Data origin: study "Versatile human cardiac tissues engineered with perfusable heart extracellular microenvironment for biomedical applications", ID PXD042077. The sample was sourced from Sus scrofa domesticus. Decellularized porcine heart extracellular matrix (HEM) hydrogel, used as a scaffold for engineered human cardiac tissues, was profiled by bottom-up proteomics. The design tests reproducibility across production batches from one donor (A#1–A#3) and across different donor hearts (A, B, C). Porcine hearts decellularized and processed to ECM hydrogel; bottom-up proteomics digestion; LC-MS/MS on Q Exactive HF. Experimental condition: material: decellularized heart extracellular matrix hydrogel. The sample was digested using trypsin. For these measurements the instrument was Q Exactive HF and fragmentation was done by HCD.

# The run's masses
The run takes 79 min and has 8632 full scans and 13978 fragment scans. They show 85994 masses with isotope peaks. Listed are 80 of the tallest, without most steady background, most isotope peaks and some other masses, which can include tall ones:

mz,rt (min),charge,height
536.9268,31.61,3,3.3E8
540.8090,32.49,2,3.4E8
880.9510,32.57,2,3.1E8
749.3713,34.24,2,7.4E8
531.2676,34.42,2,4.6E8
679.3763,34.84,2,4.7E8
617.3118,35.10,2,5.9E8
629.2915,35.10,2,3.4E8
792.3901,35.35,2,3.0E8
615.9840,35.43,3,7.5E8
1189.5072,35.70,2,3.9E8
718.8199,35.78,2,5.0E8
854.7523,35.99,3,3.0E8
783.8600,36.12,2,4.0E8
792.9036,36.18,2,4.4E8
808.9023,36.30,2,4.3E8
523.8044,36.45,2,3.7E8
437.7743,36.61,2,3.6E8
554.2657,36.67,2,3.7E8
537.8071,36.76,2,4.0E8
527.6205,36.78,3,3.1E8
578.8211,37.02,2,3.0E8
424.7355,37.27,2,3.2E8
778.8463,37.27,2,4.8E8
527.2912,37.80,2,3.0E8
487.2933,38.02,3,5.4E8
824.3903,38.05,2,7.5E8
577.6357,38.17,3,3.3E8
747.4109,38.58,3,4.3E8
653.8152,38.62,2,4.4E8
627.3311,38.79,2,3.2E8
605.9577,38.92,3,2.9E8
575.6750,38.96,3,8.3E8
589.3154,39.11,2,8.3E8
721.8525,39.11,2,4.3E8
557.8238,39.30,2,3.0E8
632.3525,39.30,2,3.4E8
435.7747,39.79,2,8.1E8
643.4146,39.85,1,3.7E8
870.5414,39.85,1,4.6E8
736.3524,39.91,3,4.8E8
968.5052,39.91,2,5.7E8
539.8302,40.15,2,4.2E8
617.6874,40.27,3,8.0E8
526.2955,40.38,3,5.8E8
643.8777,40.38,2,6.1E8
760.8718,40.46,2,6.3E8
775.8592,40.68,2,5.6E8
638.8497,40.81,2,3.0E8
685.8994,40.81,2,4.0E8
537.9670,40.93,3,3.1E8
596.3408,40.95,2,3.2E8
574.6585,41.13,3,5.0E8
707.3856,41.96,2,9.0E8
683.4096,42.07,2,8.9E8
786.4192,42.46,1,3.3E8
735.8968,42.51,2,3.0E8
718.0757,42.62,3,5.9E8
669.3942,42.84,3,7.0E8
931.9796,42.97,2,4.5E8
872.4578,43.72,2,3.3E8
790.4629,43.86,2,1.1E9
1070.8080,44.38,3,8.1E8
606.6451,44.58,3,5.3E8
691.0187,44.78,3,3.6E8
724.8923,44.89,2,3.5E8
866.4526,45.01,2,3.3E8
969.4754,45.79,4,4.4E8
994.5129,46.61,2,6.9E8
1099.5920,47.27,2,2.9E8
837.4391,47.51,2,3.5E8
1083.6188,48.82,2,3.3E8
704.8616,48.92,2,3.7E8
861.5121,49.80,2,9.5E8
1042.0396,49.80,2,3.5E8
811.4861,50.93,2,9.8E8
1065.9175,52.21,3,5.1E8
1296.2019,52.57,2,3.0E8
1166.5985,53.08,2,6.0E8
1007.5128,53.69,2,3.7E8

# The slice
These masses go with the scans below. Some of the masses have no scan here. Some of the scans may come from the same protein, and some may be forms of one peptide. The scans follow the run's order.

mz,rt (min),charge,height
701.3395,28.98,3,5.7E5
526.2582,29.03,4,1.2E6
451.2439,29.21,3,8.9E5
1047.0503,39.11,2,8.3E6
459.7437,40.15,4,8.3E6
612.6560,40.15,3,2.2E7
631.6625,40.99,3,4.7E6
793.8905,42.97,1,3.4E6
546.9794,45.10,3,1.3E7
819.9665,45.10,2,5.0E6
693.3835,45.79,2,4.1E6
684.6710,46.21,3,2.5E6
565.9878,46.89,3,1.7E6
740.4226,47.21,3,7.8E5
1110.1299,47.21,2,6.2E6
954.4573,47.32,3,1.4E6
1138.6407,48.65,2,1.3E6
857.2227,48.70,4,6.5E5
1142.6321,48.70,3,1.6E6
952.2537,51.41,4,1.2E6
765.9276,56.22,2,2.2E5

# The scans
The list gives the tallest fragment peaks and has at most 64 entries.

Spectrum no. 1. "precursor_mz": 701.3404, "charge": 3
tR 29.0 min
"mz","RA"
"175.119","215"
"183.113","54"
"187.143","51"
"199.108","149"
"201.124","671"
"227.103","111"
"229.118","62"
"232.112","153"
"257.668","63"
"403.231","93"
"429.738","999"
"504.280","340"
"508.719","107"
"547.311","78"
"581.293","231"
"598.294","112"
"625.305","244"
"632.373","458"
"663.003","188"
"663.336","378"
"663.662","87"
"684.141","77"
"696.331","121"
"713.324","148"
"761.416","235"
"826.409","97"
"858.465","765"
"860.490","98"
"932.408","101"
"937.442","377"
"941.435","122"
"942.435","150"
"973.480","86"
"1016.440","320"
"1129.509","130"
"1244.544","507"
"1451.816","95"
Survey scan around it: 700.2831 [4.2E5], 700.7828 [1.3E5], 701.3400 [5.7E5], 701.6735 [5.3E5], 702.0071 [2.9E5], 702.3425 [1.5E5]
Peptide: DLPNRTEDTSDPEKTVER 0.99
Source protein: Ryanodine receptor 2 (A0A4X1UPM2)
Assignments: y1 at 175.119 | PE-CO internal at 199.108 | a2 at 201.124 | PE internal at 227.103 | b2 at 229.118 | y3 at 403.231 | y7++ at 429.738 | y4 at 504.280 | y10++ at 581.293 | PNRTE internal at 598.294 | y16+++ at 625.305 | y5 at 632.373 | PNRTED internal at 713.324 | y6 at 761.416 | b7 at 826.409 | y7 at 858.465 | y16++ at 937.442 | b8 at 941.435 | b10 at 1129.509 | b11 at 1244.544

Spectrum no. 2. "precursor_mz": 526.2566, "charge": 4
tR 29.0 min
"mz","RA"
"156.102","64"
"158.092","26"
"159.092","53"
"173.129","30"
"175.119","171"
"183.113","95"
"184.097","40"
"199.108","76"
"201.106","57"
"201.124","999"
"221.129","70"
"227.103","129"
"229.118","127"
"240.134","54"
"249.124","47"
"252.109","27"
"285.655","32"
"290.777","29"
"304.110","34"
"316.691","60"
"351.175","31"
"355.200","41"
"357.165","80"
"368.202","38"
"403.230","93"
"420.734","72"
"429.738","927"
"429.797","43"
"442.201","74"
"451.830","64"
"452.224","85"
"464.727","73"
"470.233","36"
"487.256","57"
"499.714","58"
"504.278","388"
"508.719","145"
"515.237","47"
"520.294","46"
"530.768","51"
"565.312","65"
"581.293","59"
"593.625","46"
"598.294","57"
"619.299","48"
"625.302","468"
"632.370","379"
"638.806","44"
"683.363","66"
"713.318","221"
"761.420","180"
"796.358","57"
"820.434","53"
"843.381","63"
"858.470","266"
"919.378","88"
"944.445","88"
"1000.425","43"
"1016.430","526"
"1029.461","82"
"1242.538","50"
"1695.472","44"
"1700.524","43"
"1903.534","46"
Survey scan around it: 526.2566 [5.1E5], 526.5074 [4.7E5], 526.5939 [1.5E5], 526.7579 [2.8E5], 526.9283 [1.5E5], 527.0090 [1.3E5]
Same neutral mass as scan 1, at another charge and at about the same time. Recurring here: scan 1's y3, y4, y5, y6, y7, y7++, y10++ and y16+++.
Peptide: DLPNRTEDTSDPEKTVER 0.99
Source protein: Ryanodine receptor 2 (A0A4X1UPM2)
Assignments: y1-NH3 at 158.092 | y1 at 175.119 | PE-CO internal at 199.108 | a2 at 201.124 | PE internal at 227.103 | b2 at 229.118 | y5++ at 316.691 | PEK internal at 355.200 | PNR internal at 368.202 | y3 at 403.230 | y7-H2O++ at 420.734 | y7++ at 429.738 | y8++ at 487.256 | y4 at 504.278 | y9++ at 530.768 | y10++ at 581.293 | PNRTE internal at 598.294 | y16+++ at 625.302 | y5 at 632.370 | y11++ at 638.806 | PNRTED internal at 713.318 | y6 at 761.420 | y7 at 858.470

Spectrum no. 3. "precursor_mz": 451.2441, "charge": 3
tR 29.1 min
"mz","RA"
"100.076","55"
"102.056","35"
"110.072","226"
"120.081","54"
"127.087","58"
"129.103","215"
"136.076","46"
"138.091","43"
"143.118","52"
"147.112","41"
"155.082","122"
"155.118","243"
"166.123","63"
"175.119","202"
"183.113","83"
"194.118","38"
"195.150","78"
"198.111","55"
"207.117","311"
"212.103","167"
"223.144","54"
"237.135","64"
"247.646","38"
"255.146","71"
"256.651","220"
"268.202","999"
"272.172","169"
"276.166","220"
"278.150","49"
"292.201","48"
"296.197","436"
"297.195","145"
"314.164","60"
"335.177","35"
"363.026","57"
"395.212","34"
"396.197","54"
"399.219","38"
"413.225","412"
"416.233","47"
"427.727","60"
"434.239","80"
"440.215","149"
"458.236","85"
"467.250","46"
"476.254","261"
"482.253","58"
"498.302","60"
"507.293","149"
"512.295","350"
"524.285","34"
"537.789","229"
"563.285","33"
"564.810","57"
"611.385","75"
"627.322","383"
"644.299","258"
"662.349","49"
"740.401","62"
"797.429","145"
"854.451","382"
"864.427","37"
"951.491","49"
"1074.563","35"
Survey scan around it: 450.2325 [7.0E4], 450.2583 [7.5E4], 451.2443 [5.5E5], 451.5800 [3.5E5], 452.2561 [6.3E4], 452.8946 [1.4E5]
Peptide: no peptide assigned

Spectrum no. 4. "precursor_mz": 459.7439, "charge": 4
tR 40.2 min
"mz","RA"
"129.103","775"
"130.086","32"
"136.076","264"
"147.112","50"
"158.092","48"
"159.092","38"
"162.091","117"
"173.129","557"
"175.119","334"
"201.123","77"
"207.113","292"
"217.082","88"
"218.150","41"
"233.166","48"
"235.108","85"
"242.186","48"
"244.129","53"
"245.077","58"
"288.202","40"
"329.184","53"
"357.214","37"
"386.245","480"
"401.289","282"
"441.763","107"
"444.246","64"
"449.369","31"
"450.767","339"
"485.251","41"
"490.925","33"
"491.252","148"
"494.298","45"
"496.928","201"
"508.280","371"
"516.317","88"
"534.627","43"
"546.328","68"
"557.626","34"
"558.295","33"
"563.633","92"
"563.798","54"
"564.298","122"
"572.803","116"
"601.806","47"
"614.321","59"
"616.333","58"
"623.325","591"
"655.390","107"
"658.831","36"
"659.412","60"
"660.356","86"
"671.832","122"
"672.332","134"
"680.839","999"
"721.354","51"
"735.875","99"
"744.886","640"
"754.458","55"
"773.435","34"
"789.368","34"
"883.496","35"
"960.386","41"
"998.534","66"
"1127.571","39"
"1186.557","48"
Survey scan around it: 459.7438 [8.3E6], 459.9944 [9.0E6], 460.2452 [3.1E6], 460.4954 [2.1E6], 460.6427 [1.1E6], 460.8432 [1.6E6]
Peptide: FSLKDTEDEVRDIIR 0.99
Source protein: Ryanodine receptor 2 (A0A4X1UPM2)
Assignments: y1-NH3 at 158.092 | SL-CO internal at 173.129 | y1 at 175.119 | SL internal at 201.123 | a2 at 207.113 | DT internal at 217.082 | b2 at 235.108 | LK internal at 242.186 | KD internal at 244.129 | ED internal at 245.077 | y2 at 288.202 | LKD internal at 357.214 | y6++ at 386.245 | y3 at 401.289 | y7-H2O++ at 441.763 | SLKD internal at 444.246 | y7++ at 450.767 | y12+++ at 496.928 | y8++ at 508.280 | y4 at 516.317 | y13+++ at 534.627 | y14+++ at 563.633 | y9-H2O++ at 563.798 | y9++ at 572.803 | y10-H2O++ at 614.321 | y10++ at 623.325 | y5-NH3 at 655.390 | y11-H2O++ at 671.832 | y11-NH3++ at 672.332 | y11++ at 680.839 | y12-H2O++ at 735.875 | y12++ at 744.886 | y6-NH3 at 754.458 | y7-NH3 at 883.496 | y8-NH3 at 998.534 | y9-NH3 at 1127.571

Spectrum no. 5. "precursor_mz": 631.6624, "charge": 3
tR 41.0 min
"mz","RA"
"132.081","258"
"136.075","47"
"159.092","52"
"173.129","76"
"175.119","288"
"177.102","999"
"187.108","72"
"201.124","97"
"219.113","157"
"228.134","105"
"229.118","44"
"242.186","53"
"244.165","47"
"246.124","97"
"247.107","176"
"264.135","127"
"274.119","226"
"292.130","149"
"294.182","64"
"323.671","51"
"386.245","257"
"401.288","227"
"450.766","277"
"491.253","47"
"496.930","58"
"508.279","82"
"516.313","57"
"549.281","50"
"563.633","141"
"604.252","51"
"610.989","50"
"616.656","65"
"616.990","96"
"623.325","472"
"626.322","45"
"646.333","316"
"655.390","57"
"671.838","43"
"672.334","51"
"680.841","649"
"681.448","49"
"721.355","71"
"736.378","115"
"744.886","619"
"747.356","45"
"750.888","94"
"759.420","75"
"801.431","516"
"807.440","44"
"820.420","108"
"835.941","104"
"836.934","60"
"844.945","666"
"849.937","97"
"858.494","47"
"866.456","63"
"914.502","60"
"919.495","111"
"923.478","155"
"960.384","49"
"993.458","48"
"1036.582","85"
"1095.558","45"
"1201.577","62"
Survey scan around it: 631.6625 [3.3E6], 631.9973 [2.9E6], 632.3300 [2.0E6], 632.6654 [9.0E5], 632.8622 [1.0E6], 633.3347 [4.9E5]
Compared with scan 4, this peptide measures about 57.02 Da heavier. Recurring here: that scan's y6++, y7++, y8++, y10++, y11++, y12++, y12+++ and y14+++. Moved by the same mass: scan 4's b2 to 292.130.
Peptide: (cam)-FSLKDTEDEVRDIIR 0.85
Source protein: Ryanodine receptor 2 (A0A4X1UPM2)
Assignments: SL-CO internal at 173.129 | y1 at 175.119 | a1 at 177.102 | SL internal at 201.124 | EV internal at 229.118 | LK internal at 242.186 | a2 at 264.135 | b2-H2O at 274.119 | b2 at 292.130 | y6++ at 386.245 | y3 at 401.288 | y7++ at 450.766 | y12+++ at 496.930 | y8++ at 508.279 | y4 at 516.313 | y14+++ at 563.633 | y10++ at 623.325 | y5-NH3 at 655.390 | y11-H2O++ at 671.838 | y11-NH3++ at 672.334 | y11++ at 680.841 | y12-NH3++ at 736.378 | y12++ at 744.886 | y13++ at 801.431 | y14-H2O++ at 835.941 | y14++ at 844.945 | b8 at 993.458

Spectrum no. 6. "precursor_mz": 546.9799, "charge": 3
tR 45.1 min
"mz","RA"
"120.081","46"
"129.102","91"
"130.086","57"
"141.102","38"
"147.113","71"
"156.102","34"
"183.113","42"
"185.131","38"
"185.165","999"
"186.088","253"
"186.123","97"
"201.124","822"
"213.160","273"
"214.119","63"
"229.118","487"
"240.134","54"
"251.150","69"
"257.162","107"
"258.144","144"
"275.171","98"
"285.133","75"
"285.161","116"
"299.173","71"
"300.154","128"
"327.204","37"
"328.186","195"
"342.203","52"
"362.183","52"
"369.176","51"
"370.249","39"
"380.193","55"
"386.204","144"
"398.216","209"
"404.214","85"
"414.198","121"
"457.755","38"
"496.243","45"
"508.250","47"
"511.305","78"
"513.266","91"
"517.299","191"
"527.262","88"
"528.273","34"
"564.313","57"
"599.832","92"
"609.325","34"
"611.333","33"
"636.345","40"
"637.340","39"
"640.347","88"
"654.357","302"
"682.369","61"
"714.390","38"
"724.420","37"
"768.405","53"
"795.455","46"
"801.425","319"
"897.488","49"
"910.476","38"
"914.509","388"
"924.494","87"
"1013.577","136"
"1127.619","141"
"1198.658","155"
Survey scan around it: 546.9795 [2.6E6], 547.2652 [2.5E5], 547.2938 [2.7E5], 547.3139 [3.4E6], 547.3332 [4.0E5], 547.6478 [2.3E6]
Peptide: VLDIANVLFHLEQK 0.99
Source protein: Ryanodine receptor 2 (A0A4X1UPM2)
Assignments: F immonium at 120.081 | y1-H2O at 129.102 | y1-NH3 at 130.086 | y1 at 147.113 | a2 at 185.165 | AN internal at 186.088 | NV-CO internal at 186.123 | LD-CO internal at 201.124 | b2 at 213.160 | NV internal at 214.119 | LD internal at 229.118 | HL internal at 251.150 | y2-H2O at 257.162 | y2-NH3 at 258.144 | y2 at 275.171 | FH internal at 285.133 | IAN internal at 299.173 | DIA internal at 300.154 | NVL internal at 327.204 | b3 at 328.186 | LDI internal at 342.203 | HLE-H2O internal at 362.183 | HLE internal at 380.193 | y3-H2O at 386.204 | LFH internal at 398.216 | y3 at 404.214 | DIAN internal at 414.198 | y7++ at 457.755 | HLEQ internal at 508.250 | LFHL internal at 511.305 | y4 at 517.299 | FHLE internal at 527.262 | y9++ at 564.313 | y10++ at 599.832 | b6-NH3 at 609.325 | y5-H2O at 636.345 | y5 at 654.357 | y6 at 801.425 | y7-NH3 at 897.488 | y7 at 914.509 | y8 at 1013.577 | y9 at 1127.619 | y10 at 1198.658

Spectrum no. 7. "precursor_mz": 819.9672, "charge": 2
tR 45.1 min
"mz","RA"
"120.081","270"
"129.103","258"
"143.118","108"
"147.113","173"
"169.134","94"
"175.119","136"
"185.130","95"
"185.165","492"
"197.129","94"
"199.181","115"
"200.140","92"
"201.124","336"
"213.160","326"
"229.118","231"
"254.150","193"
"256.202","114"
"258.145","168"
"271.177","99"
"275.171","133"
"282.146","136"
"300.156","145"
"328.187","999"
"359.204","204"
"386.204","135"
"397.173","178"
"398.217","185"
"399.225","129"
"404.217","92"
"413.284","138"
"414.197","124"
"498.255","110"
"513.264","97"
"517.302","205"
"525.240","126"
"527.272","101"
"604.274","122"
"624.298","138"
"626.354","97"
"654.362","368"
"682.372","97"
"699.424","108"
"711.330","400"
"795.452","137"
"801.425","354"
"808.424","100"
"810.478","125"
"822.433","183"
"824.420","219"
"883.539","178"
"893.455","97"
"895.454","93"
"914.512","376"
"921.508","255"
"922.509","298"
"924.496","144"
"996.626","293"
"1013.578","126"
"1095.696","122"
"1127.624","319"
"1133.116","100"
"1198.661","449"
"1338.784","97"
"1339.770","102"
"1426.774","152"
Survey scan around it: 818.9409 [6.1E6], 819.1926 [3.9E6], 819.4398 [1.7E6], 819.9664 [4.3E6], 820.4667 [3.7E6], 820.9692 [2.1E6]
Same neutral mass as scan 6, at another charge and at about the same time. Shared peaks include scan 6's y3, y4, y5, y6, y7, y8, y9 and y10.
Peptide: VLDIANVLFHLEQK 0.99
Source protein: Ryanodine receptor 2 (A0A4X1UPM2)
Assignments: F immonium at 120.081 | y1-H2O at 129.103 | y1 at 147.113 | IA internal at 185.130 | a2 at 185.165 | LD-CO internal at 201.124 | b2 at 213.160 | LD internal at 229.118 | y2-NH3 at 258.145 | y2 at 275.171 | DIA internal at 300.156 | b3 at 328.187 | y3-H2O at 386.204 | LFH internal at 398.217 | y3 at 404.217 | DIAN internal at 414.197 | y4 at 517.302 | b6 at 626.354 | y5 at 654.362 | y6 at 801.425 | y7 at 914.512 | y8 at 1013.578 | y9 at 1127.624 | y10 at 1198.661 | y12 at 1426.774
Likely also present: LILSEHEVPPFFDLKPVSVDLALGESGSFK, charge 4, m/z 818.44; its peaks: y7 at 711.330 | b7 at 822.433 | y8 at 824.420 | y9 at 895.454 | b8 at 921.508

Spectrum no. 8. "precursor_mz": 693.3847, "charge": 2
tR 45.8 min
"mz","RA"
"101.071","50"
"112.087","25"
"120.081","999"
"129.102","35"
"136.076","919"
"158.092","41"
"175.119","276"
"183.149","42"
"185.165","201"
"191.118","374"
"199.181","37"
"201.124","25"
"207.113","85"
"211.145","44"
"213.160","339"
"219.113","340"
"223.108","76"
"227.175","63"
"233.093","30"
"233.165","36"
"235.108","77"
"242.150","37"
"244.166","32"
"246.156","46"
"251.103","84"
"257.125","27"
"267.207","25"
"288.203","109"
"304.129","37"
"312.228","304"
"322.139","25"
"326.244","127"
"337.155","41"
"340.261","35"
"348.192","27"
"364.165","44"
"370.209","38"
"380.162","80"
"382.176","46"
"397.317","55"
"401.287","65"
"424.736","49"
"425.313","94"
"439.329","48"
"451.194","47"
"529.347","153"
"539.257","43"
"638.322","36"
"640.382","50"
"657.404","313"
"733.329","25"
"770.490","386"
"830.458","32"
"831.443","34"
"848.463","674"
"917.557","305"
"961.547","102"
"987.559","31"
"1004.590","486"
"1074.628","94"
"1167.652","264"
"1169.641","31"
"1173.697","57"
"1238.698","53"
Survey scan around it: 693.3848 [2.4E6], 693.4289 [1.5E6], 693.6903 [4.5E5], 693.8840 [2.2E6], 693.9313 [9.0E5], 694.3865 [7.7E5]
Peptide: FAYSFLQQLIR 0.99
Source protein: Ryanodine receptor 2 (A0A4X1UPM2)
Assignments: Q immonium at 101.071 | R-NH3 immonium at 112.087 | F immonium at 120.081 | Y immonium at 136.076 | y1-NH3 at 158.092 | y1 at 175.119 | a2 at 191.118 | LI-CO internal at 199.181 | AY-CO internal at 207.113 | b2 at 219.113 | YS-CO internal at 223.108 | LI internal at 227.175 | YS-H2O internal at 233.093 | AY internal at 235.108 | LQ internal at 242.150 | YS internal at 251.103 | QQ internal at 257.125 | y2 at 288.203 | AYS-H2O internal at 304.129 | AYS internal at 322.139 | SFL internal at 348.192 | b3-H2O at 364.165 | LQQ internal at 370.209 | b3 at 382.176 | y3 at 401.287 | b4-H2O at 451.194 | y4 at 529.347 | y5-NH3 at 640.382 | y5 at 657.404 | y6 at 770.490 | y7 at 917.557 | y8-NH3 at 987.559 | y8 at 1004.590 | y9 at 1167.652 | y10 at 1238.698

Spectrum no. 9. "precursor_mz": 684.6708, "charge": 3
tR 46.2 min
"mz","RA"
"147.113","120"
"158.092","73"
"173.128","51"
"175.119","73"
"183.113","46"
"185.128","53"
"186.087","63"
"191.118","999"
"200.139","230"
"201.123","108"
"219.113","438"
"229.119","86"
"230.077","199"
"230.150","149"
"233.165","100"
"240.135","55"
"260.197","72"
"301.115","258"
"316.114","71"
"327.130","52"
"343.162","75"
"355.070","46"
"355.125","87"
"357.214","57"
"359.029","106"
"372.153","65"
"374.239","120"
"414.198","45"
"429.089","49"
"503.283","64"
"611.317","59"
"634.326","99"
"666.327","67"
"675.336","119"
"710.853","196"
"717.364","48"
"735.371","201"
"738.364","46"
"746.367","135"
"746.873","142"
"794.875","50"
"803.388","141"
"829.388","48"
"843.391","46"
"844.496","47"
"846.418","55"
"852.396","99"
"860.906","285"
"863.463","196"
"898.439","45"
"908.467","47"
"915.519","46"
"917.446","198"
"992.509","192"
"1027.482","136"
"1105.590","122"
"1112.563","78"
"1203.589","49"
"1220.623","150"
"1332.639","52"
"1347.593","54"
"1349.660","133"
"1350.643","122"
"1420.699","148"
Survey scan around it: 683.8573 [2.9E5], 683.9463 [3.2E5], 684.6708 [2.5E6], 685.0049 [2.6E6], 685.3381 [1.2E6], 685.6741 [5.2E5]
Peptide: AFLDNAAEDLEKTMENLK 0.99
Source protein: Ryanodine receptor 2 (A0A4X1UPM2)
Assignments: y1 at 147.113 | NA-CO internal at 158.092 | NA internal at 186.087 | a2 at 191.118 | LD-CO internal at 201.123 | b2 at 219.113 | LD internal at 229.119 | DN internal at 230.077 | KT internal at 230.150 | y2 at 260.197 | DNA internal at 301.115 | AED internal at 316.114 | LDN internal at 343.162 | y3-NH3 at 357.214 | DNAA internal at 372.153 | y3 at 374.239 | LDNA internal at 414.198 | y4 at 503.283 | y5 at 634.326 | y11-H2O++ at 666.327 | y11++ at 675.336 | y12++ at 710.853 | y6-H2O at 717.364 | y6 at 735.371 | y13++ at 746.367 | y13++ 13C at 746.873 | y14-NH3++ at 794.875 | y14++ at 803.388 | y15-NH3++ at 852.396 | y15++ at 860.906 | y7 at 863.463 | y16++ at 917.446 | y8 at 992.509 | y9 at 1105.590 | y10-NH3 at 1203.589 | y10 at 1220.623 | y11-NH3 at 1332.639 | y11 at 1349.660 | y12 at 1420.699

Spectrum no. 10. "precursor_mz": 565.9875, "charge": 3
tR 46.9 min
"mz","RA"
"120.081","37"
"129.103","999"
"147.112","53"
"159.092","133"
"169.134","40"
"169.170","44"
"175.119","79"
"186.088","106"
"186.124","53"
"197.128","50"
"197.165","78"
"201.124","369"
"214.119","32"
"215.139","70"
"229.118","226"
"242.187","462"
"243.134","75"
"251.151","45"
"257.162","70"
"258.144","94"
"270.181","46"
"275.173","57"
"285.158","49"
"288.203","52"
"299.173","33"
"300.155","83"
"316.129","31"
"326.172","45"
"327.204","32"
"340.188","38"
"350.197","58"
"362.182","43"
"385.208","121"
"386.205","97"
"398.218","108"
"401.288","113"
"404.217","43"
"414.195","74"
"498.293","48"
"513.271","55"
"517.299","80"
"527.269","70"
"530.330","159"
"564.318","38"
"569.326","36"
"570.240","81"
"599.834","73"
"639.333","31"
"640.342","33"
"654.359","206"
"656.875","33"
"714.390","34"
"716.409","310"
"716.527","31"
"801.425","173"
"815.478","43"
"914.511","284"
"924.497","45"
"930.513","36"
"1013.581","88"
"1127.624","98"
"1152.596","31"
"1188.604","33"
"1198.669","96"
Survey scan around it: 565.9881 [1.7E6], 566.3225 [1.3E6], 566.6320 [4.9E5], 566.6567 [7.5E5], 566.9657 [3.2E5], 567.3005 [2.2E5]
Compared with scan 7, the neutral mass is about 57.02 Da heavier. Recurring here: scan 7's y3, y4, y5, y6, y7, y8, y9 and y10. Shifted by that mass: scan 7's b2 to 270.181, b3 to 385.208.
Peptide: (cam)-VLDIANVLFHLEQK 0.70
Source protein: Ryanodine receptor 2 (A0A4X1UPM2), if the peptide is right
Assignments: F immonium at 120.081 | a1 at 129.103 | y1 at 147.112 | AN internal at 186.088 | NV-CO internal at 186.124 | LD-CO internal at 201.124 | NV internal at 214.119 | LE-CO internal at 215.139 | LD internal at 229.118 | a2 at 242.187 | LE internal at 243.134 | HL internal at 251.151 | y2-H2O at 257.162 | y2-NH3 at 258.144 | b2 at 270.181 | y2 at 275.173 | ANV internal at 285.158 | IAN internal at 299.173 | DIA internal at 300.155 | NVL internal at 327.204 | b3 at 385.208 | y3-H2O at 386.205 | LFH internal at 398.218 | y3 at 404.217 | b4 at 498.293 | y4 at 517.299 | y9++ at 564.318 | b5 at 569.326 | y10++ at 599.834 | y5 at 654.359 | y6 at 801.425 | y7 at 914.511 | y8 at 1013.581 | y9 at 1127.624 | y10 at 1198.669

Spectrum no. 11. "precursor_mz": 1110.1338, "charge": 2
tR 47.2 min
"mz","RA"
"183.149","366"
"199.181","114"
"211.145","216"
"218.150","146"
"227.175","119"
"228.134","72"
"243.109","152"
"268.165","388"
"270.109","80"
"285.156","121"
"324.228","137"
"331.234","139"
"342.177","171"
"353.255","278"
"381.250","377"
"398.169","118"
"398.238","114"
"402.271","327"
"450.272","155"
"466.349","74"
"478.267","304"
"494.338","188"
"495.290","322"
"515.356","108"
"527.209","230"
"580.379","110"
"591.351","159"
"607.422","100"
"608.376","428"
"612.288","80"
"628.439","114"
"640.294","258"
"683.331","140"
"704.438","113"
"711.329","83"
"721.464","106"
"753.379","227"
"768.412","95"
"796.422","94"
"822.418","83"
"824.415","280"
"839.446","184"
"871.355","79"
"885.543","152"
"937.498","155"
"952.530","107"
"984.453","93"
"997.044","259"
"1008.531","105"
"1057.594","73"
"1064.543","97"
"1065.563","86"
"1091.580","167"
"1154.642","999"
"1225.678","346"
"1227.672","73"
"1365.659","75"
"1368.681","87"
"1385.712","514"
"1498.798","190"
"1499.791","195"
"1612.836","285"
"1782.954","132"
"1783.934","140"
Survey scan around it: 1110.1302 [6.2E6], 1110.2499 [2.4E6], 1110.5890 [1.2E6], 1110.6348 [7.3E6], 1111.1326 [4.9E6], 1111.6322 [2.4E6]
Peptide: LLPIGLNIC(cam)APGDQELIALAK 0.99
Source protein: Ryanodine receptor 2 (A0A4X1UPM2)
Assignments: a2 at 199.181 | y2 at 218.150 | b2 at 227.175 | PIG internal at 268.165 | PGD internal at 270.109 | GLN internal at 285.156 | b3 at 324.228 | y3 at 331.234 | LPIG internal at 381.250 | PGDQ internal at 398.169 | IGLN internal at 398.238 | y4 at 402.271 | b5 at 494.338 | PIGLN internal at 495.290 | y5 at 515.356 | PGDQE internal at 527.209 | b6 at 607.422 | PIGLNI internal at 608.376 | y6 at 628.439 | PGDQEL internal at 640.294 | b7-NH3 at 704.438 | b7 at 721.464 | y8 at 885.543 | y19++ at 997.044 | y10 at 1057.594 | y11 at 1154.642 | y12 at 1225.678 | y13-NH3 at 1368.681 | y13 at 1385.712 | y14 at 1498.798 | y14 13C at 1499.791 | y15 at 1612.836 | y17 at 1782.954

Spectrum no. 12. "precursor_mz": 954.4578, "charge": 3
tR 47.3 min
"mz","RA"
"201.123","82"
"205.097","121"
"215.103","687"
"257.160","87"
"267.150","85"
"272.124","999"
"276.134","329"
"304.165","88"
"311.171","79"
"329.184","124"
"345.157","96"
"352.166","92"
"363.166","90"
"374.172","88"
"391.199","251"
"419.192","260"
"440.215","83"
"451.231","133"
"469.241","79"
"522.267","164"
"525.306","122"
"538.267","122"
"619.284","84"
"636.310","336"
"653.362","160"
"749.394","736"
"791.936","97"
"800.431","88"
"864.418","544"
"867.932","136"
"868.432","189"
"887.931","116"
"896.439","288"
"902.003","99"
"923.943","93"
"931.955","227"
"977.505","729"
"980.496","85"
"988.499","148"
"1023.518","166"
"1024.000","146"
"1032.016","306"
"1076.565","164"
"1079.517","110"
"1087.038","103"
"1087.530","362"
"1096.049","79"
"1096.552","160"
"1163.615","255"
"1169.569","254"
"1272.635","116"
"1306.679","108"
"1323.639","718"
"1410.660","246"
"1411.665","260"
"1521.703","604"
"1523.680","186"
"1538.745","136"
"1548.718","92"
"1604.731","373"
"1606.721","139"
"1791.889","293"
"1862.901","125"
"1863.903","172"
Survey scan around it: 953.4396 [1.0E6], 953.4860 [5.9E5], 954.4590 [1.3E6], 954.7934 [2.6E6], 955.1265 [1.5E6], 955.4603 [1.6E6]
Peptide: none found

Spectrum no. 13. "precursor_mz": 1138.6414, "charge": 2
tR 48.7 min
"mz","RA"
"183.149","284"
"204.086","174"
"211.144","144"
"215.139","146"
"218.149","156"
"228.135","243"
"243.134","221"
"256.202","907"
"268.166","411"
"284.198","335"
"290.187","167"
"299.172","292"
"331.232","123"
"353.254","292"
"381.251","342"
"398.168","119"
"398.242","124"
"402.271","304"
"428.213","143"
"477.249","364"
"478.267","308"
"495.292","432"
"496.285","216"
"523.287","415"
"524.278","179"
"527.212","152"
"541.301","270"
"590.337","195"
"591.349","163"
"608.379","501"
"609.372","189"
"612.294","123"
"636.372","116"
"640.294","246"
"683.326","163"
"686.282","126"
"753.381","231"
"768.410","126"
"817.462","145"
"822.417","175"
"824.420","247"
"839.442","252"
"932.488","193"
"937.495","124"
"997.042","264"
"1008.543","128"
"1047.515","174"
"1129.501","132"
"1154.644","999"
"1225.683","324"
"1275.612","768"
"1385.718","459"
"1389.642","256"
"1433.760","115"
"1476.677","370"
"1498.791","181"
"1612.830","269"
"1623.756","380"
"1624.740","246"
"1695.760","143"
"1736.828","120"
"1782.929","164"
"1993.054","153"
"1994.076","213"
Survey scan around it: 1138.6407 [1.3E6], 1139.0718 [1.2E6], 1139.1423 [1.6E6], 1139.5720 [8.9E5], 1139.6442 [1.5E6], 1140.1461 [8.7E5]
Against scan 11, this peptide measures about 57.02 Da heavier. The peaks in common include that scan's y4, y11, y12, y13, y14, y15, y17 and y19++. Shifted by that mass: that scan's b2 to 284.198, b3 to 381.251.
Peptide: (cam)-LLPIGLNIC(cam)APGDQELIALAK 0.65
Source protein: Ryanodine receptor 2 (A0A4X1UPM2), if the peptide is right
Assignments: y2 at 218.149 | a2 at 256.202 | PIG internal at 268.166 | b2 at 284.198 | y3 at 331.232 | a3 at 353.254 | b3 at 381.251 | PGDQ internal at 398.168 | IGLN internal at 398.242 | y4 at 402.271 | PIGLN internal at 495.292 | PGDQE internal at 527.212 | PIGLNI internal at 608.379 | PGDQEL internal at 640.294 | y19++ at 997.042 | y11 at 1154.644 | y12 at 1225.683 | y13 at 1385.718 | y14 at 1498.791 | y15 at 1612.830 | y17 at 1782.929 | y19 at 1993.054

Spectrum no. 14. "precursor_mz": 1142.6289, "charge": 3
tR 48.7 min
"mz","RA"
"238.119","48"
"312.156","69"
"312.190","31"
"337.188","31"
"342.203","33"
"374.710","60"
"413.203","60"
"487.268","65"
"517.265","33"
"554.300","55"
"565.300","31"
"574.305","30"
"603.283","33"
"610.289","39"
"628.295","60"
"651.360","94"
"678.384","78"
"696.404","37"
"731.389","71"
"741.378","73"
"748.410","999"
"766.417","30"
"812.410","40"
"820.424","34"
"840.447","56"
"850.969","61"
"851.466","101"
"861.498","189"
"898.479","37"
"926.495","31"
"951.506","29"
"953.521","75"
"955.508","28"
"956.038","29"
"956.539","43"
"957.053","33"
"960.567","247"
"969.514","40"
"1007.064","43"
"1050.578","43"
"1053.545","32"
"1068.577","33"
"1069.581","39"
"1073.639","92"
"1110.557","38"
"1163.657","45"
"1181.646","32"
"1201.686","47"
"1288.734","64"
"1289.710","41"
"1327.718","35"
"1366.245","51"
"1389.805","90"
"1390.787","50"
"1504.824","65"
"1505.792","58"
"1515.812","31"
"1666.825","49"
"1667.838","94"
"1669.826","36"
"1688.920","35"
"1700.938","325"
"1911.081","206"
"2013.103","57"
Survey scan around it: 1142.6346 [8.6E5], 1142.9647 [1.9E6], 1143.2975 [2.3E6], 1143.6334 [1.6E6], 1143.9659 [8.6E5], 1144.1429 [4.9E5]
Peptide: DLLGPTVSLTQAAFTPIPVDTSQIVLPPHLER 0.90
Source protein: Ryanodine receptor 2 (A0A4X1UPM2)
Assignments: PVD internal at 312.156 | b3 at 342.203 | y6++ at 374.710 | PVDT internal at 413.203 | y4 at 554.300 | PVDTSQ internal at 628.295 | y5 at 651.360 | b7-H2O at 678.384 | b7 at 696.404 | y6-NH3 at 731.389 | y6 at 748.410 | y15++ at 850.969 | y15++ 13C at 851.466 | y7 at 861.498 | y17++ at 956.038 | y17++ 13C at 956.539 | y8 at 960.567 | y9 at 1073.639 | y10 at 1201.686 | y11 at 1288.734 | y12 at 1389.805 | y13 at 1504.824 | y28-NH3++ at 1505.792 | b15 at 1515.812 | y15 at 1700.938 | y17 at 1911.081

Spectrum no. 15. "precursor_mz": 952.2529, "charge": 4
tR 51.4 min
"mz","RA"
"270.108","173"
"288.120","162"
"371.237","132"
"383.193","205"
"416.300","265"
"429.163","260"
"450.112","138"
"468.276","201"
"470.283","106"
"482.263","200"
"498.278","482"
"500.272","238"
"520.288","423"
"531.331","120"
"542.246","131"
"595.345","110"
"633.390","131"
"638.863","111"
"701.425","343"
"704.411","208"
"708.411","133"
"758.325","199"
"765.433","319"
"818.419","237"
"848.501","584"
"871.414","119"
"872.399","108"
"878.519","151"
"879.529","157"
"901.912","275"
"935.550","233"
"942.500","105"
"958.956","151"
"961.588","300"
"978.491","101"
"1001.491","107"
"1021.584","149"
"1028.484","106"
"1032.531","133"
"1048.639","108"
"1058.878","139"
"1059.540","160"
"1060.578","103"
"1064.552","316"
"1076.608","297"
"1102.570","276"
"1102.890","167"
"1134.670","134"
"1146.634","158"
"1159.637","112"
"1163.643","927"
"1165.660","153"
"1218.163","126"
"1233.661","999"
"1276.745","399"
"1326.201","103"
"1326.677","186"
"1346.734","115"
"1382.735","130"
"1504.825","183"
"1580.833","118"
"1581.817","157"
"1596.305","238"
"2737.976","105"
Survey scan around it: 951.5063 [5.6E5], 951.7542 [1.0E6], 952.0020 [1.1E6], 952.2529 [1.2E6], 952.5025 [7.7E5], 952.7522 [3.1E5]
Peptide: VLEGTLPSEDLTDLKELTEESDLLSDIFGLDLKR picked at isotope +2 0.90
Source protein: Ryanodine receptor 2 (A0A4X1UPM2)
Assignments: EGT-H2O internal at 270.108 | EGT internal at 288.120 | y3 at 416.300 | PSED internal at 429.163 | b5-H2O at 482.263 | b5 at 500.272 | y4 at 531.331 | PSEDL internal at 542.246 | b6-H2O at 595.345 | y11++ at 638.863 | y6 at 701.425 | y7 at 848.501 | y8 at 961.588 | y18++ at 1032.531 | y28+++ at 1064.552 | y9 at 1076.608 | y10-NH3 at 1146.634 | y10 at 1163.643 | y11 at 1276.745 | y13 at 1504.825 | y28++ at 1596.305

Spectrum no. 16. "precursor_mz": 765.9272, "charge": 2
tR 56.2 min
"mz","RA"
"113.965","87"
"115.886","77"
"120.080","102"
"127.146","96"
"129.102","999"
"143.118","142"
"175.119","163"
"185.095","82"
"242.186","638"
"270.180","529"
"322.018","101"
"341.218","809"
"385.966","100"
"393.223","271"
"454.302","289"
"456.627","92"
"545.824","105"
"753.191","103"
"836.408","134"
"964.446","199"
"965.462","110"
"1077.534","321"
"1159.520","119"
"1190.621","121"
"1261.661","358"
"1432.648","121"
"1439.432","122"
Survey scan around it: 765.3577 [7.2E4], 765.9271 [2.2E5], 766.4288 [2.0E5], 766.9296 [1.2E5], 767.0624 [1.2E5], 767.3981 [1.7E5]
Peptide: (cam)-VLALIQAWADAFR 0.60
Source protein: Target of myb1 like 2 membrane trafficking protein (TOM1L2, A0A4X1SV51), if the peptide is right
Assignments: F immonium at 120.080 | a1 at 129.102 | y1 at 175.119 | a2 at 242.186 | b2 at 270.180 | b3 at 341.218 | y3 at 393.223 | b4 at 454.302 | y7 at 836.408 | y8 at 964.446 | y9 at 1077.534 | y10 at 1190.621 | y11 at 1261.661

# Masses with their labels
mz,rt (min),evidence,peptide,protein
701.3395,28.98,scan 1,DLPNRTEDTSDPEKTVER,Ryanodine receptor 2 (A0A4X1UPM2)
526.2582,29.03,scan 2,DLPNRTEDTSDPEKTVER,Ryanodine receptor 2 (A0A4X1UPM2)
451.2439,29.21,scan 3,not assigned,-
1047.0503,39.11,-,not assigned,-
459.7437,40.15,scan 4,FSLKDTEDEVRDIIR,Ryanodine receptor 2 (A0A4X1UPM2)
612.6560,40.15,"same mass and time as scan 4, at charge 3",FSLKDTEDEVRDIIR,Ryanodine receptor 2 (A0A4X1UPM2)
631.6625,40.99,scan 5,(cam)-FSLKDTEDEVRDIIR,Ryanodine receptor 2 (A0A4X1UPM2)
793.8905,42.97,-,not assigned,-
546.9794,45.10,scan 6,VLDIANVLFHLEQK,Ryanodine receptor 2 (A0A4X1UPM2)
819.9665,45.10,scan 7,VLDIANVLFHLEQK,Ryanodine receptor 2 (A0A4X1UPM2)
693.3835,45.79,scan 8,FAYSFLQQLIR,Ryanodine receptor 2 (A0A4X1UPM2)
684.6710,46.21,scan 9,AFLDNAAEDLEKTMENLK,Ryanodine receptor 2 (A0A4X1UPM2)
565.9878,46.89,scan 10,(cam)-VLDIANVLFHLEQK (uncertain),"Ryanodine receptor 2 (A0A4X1UPM2), if the peptide is right"
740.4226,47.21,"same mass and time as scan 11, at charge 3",LLPIGLNIC(cam)APGDQELIALAK,Ryanodine receptor 2 (A0A4X1UPM2)
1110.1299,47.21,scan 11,LLPIGLNIC(cam)APGDQELIALAK,Ryanodine receptor 2 (A0A4X1UPM2)
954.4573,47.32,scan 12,not assigned,-
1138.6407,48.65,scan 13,(cam)-LLPIGLNIC(cam)APGDQELIALAK (uncertain),"Ryanodine receptor 2 (A0A4X1UPM2), if the peptide is right"
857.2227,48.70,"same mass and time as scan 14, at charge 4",DLLGPTVSLTQAAFTPIPVDTSQIVLPPHLER,Ryanodine receptor 2 (A0A4X1UPM2)
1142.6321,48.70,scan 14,DLLGPTVSLTQAAFTPIPVDTSQIVLPPHLER,Ryanodine receptor 2 (A0A4X1UPM2)
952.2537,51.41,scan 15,VLEGTLPSEDLTDLKELTEESDLLSDIFGLDLKR picked at isotope +2,Ryanodine receptor 2 (A0A4X1UPM2)
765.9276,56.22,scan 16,(cam)-VLALIQAWADAFR (uncertain),"TOM1L2, if the peptide is right"

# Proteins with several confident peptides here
- Scans 1, 2, 4, 5, 6, 7, 8, 9, 11, 14 and 15: 8 peptides of Ryanodine receptor 2 (A0A4X1UPM2). These scans cover residues 849-880, 2922-2932, 3060-3077, 3474-3494, 3497-3511, 3534-3565 and 4353-4386 of its 4967 residues. Scans 10 and 13 may belong here too.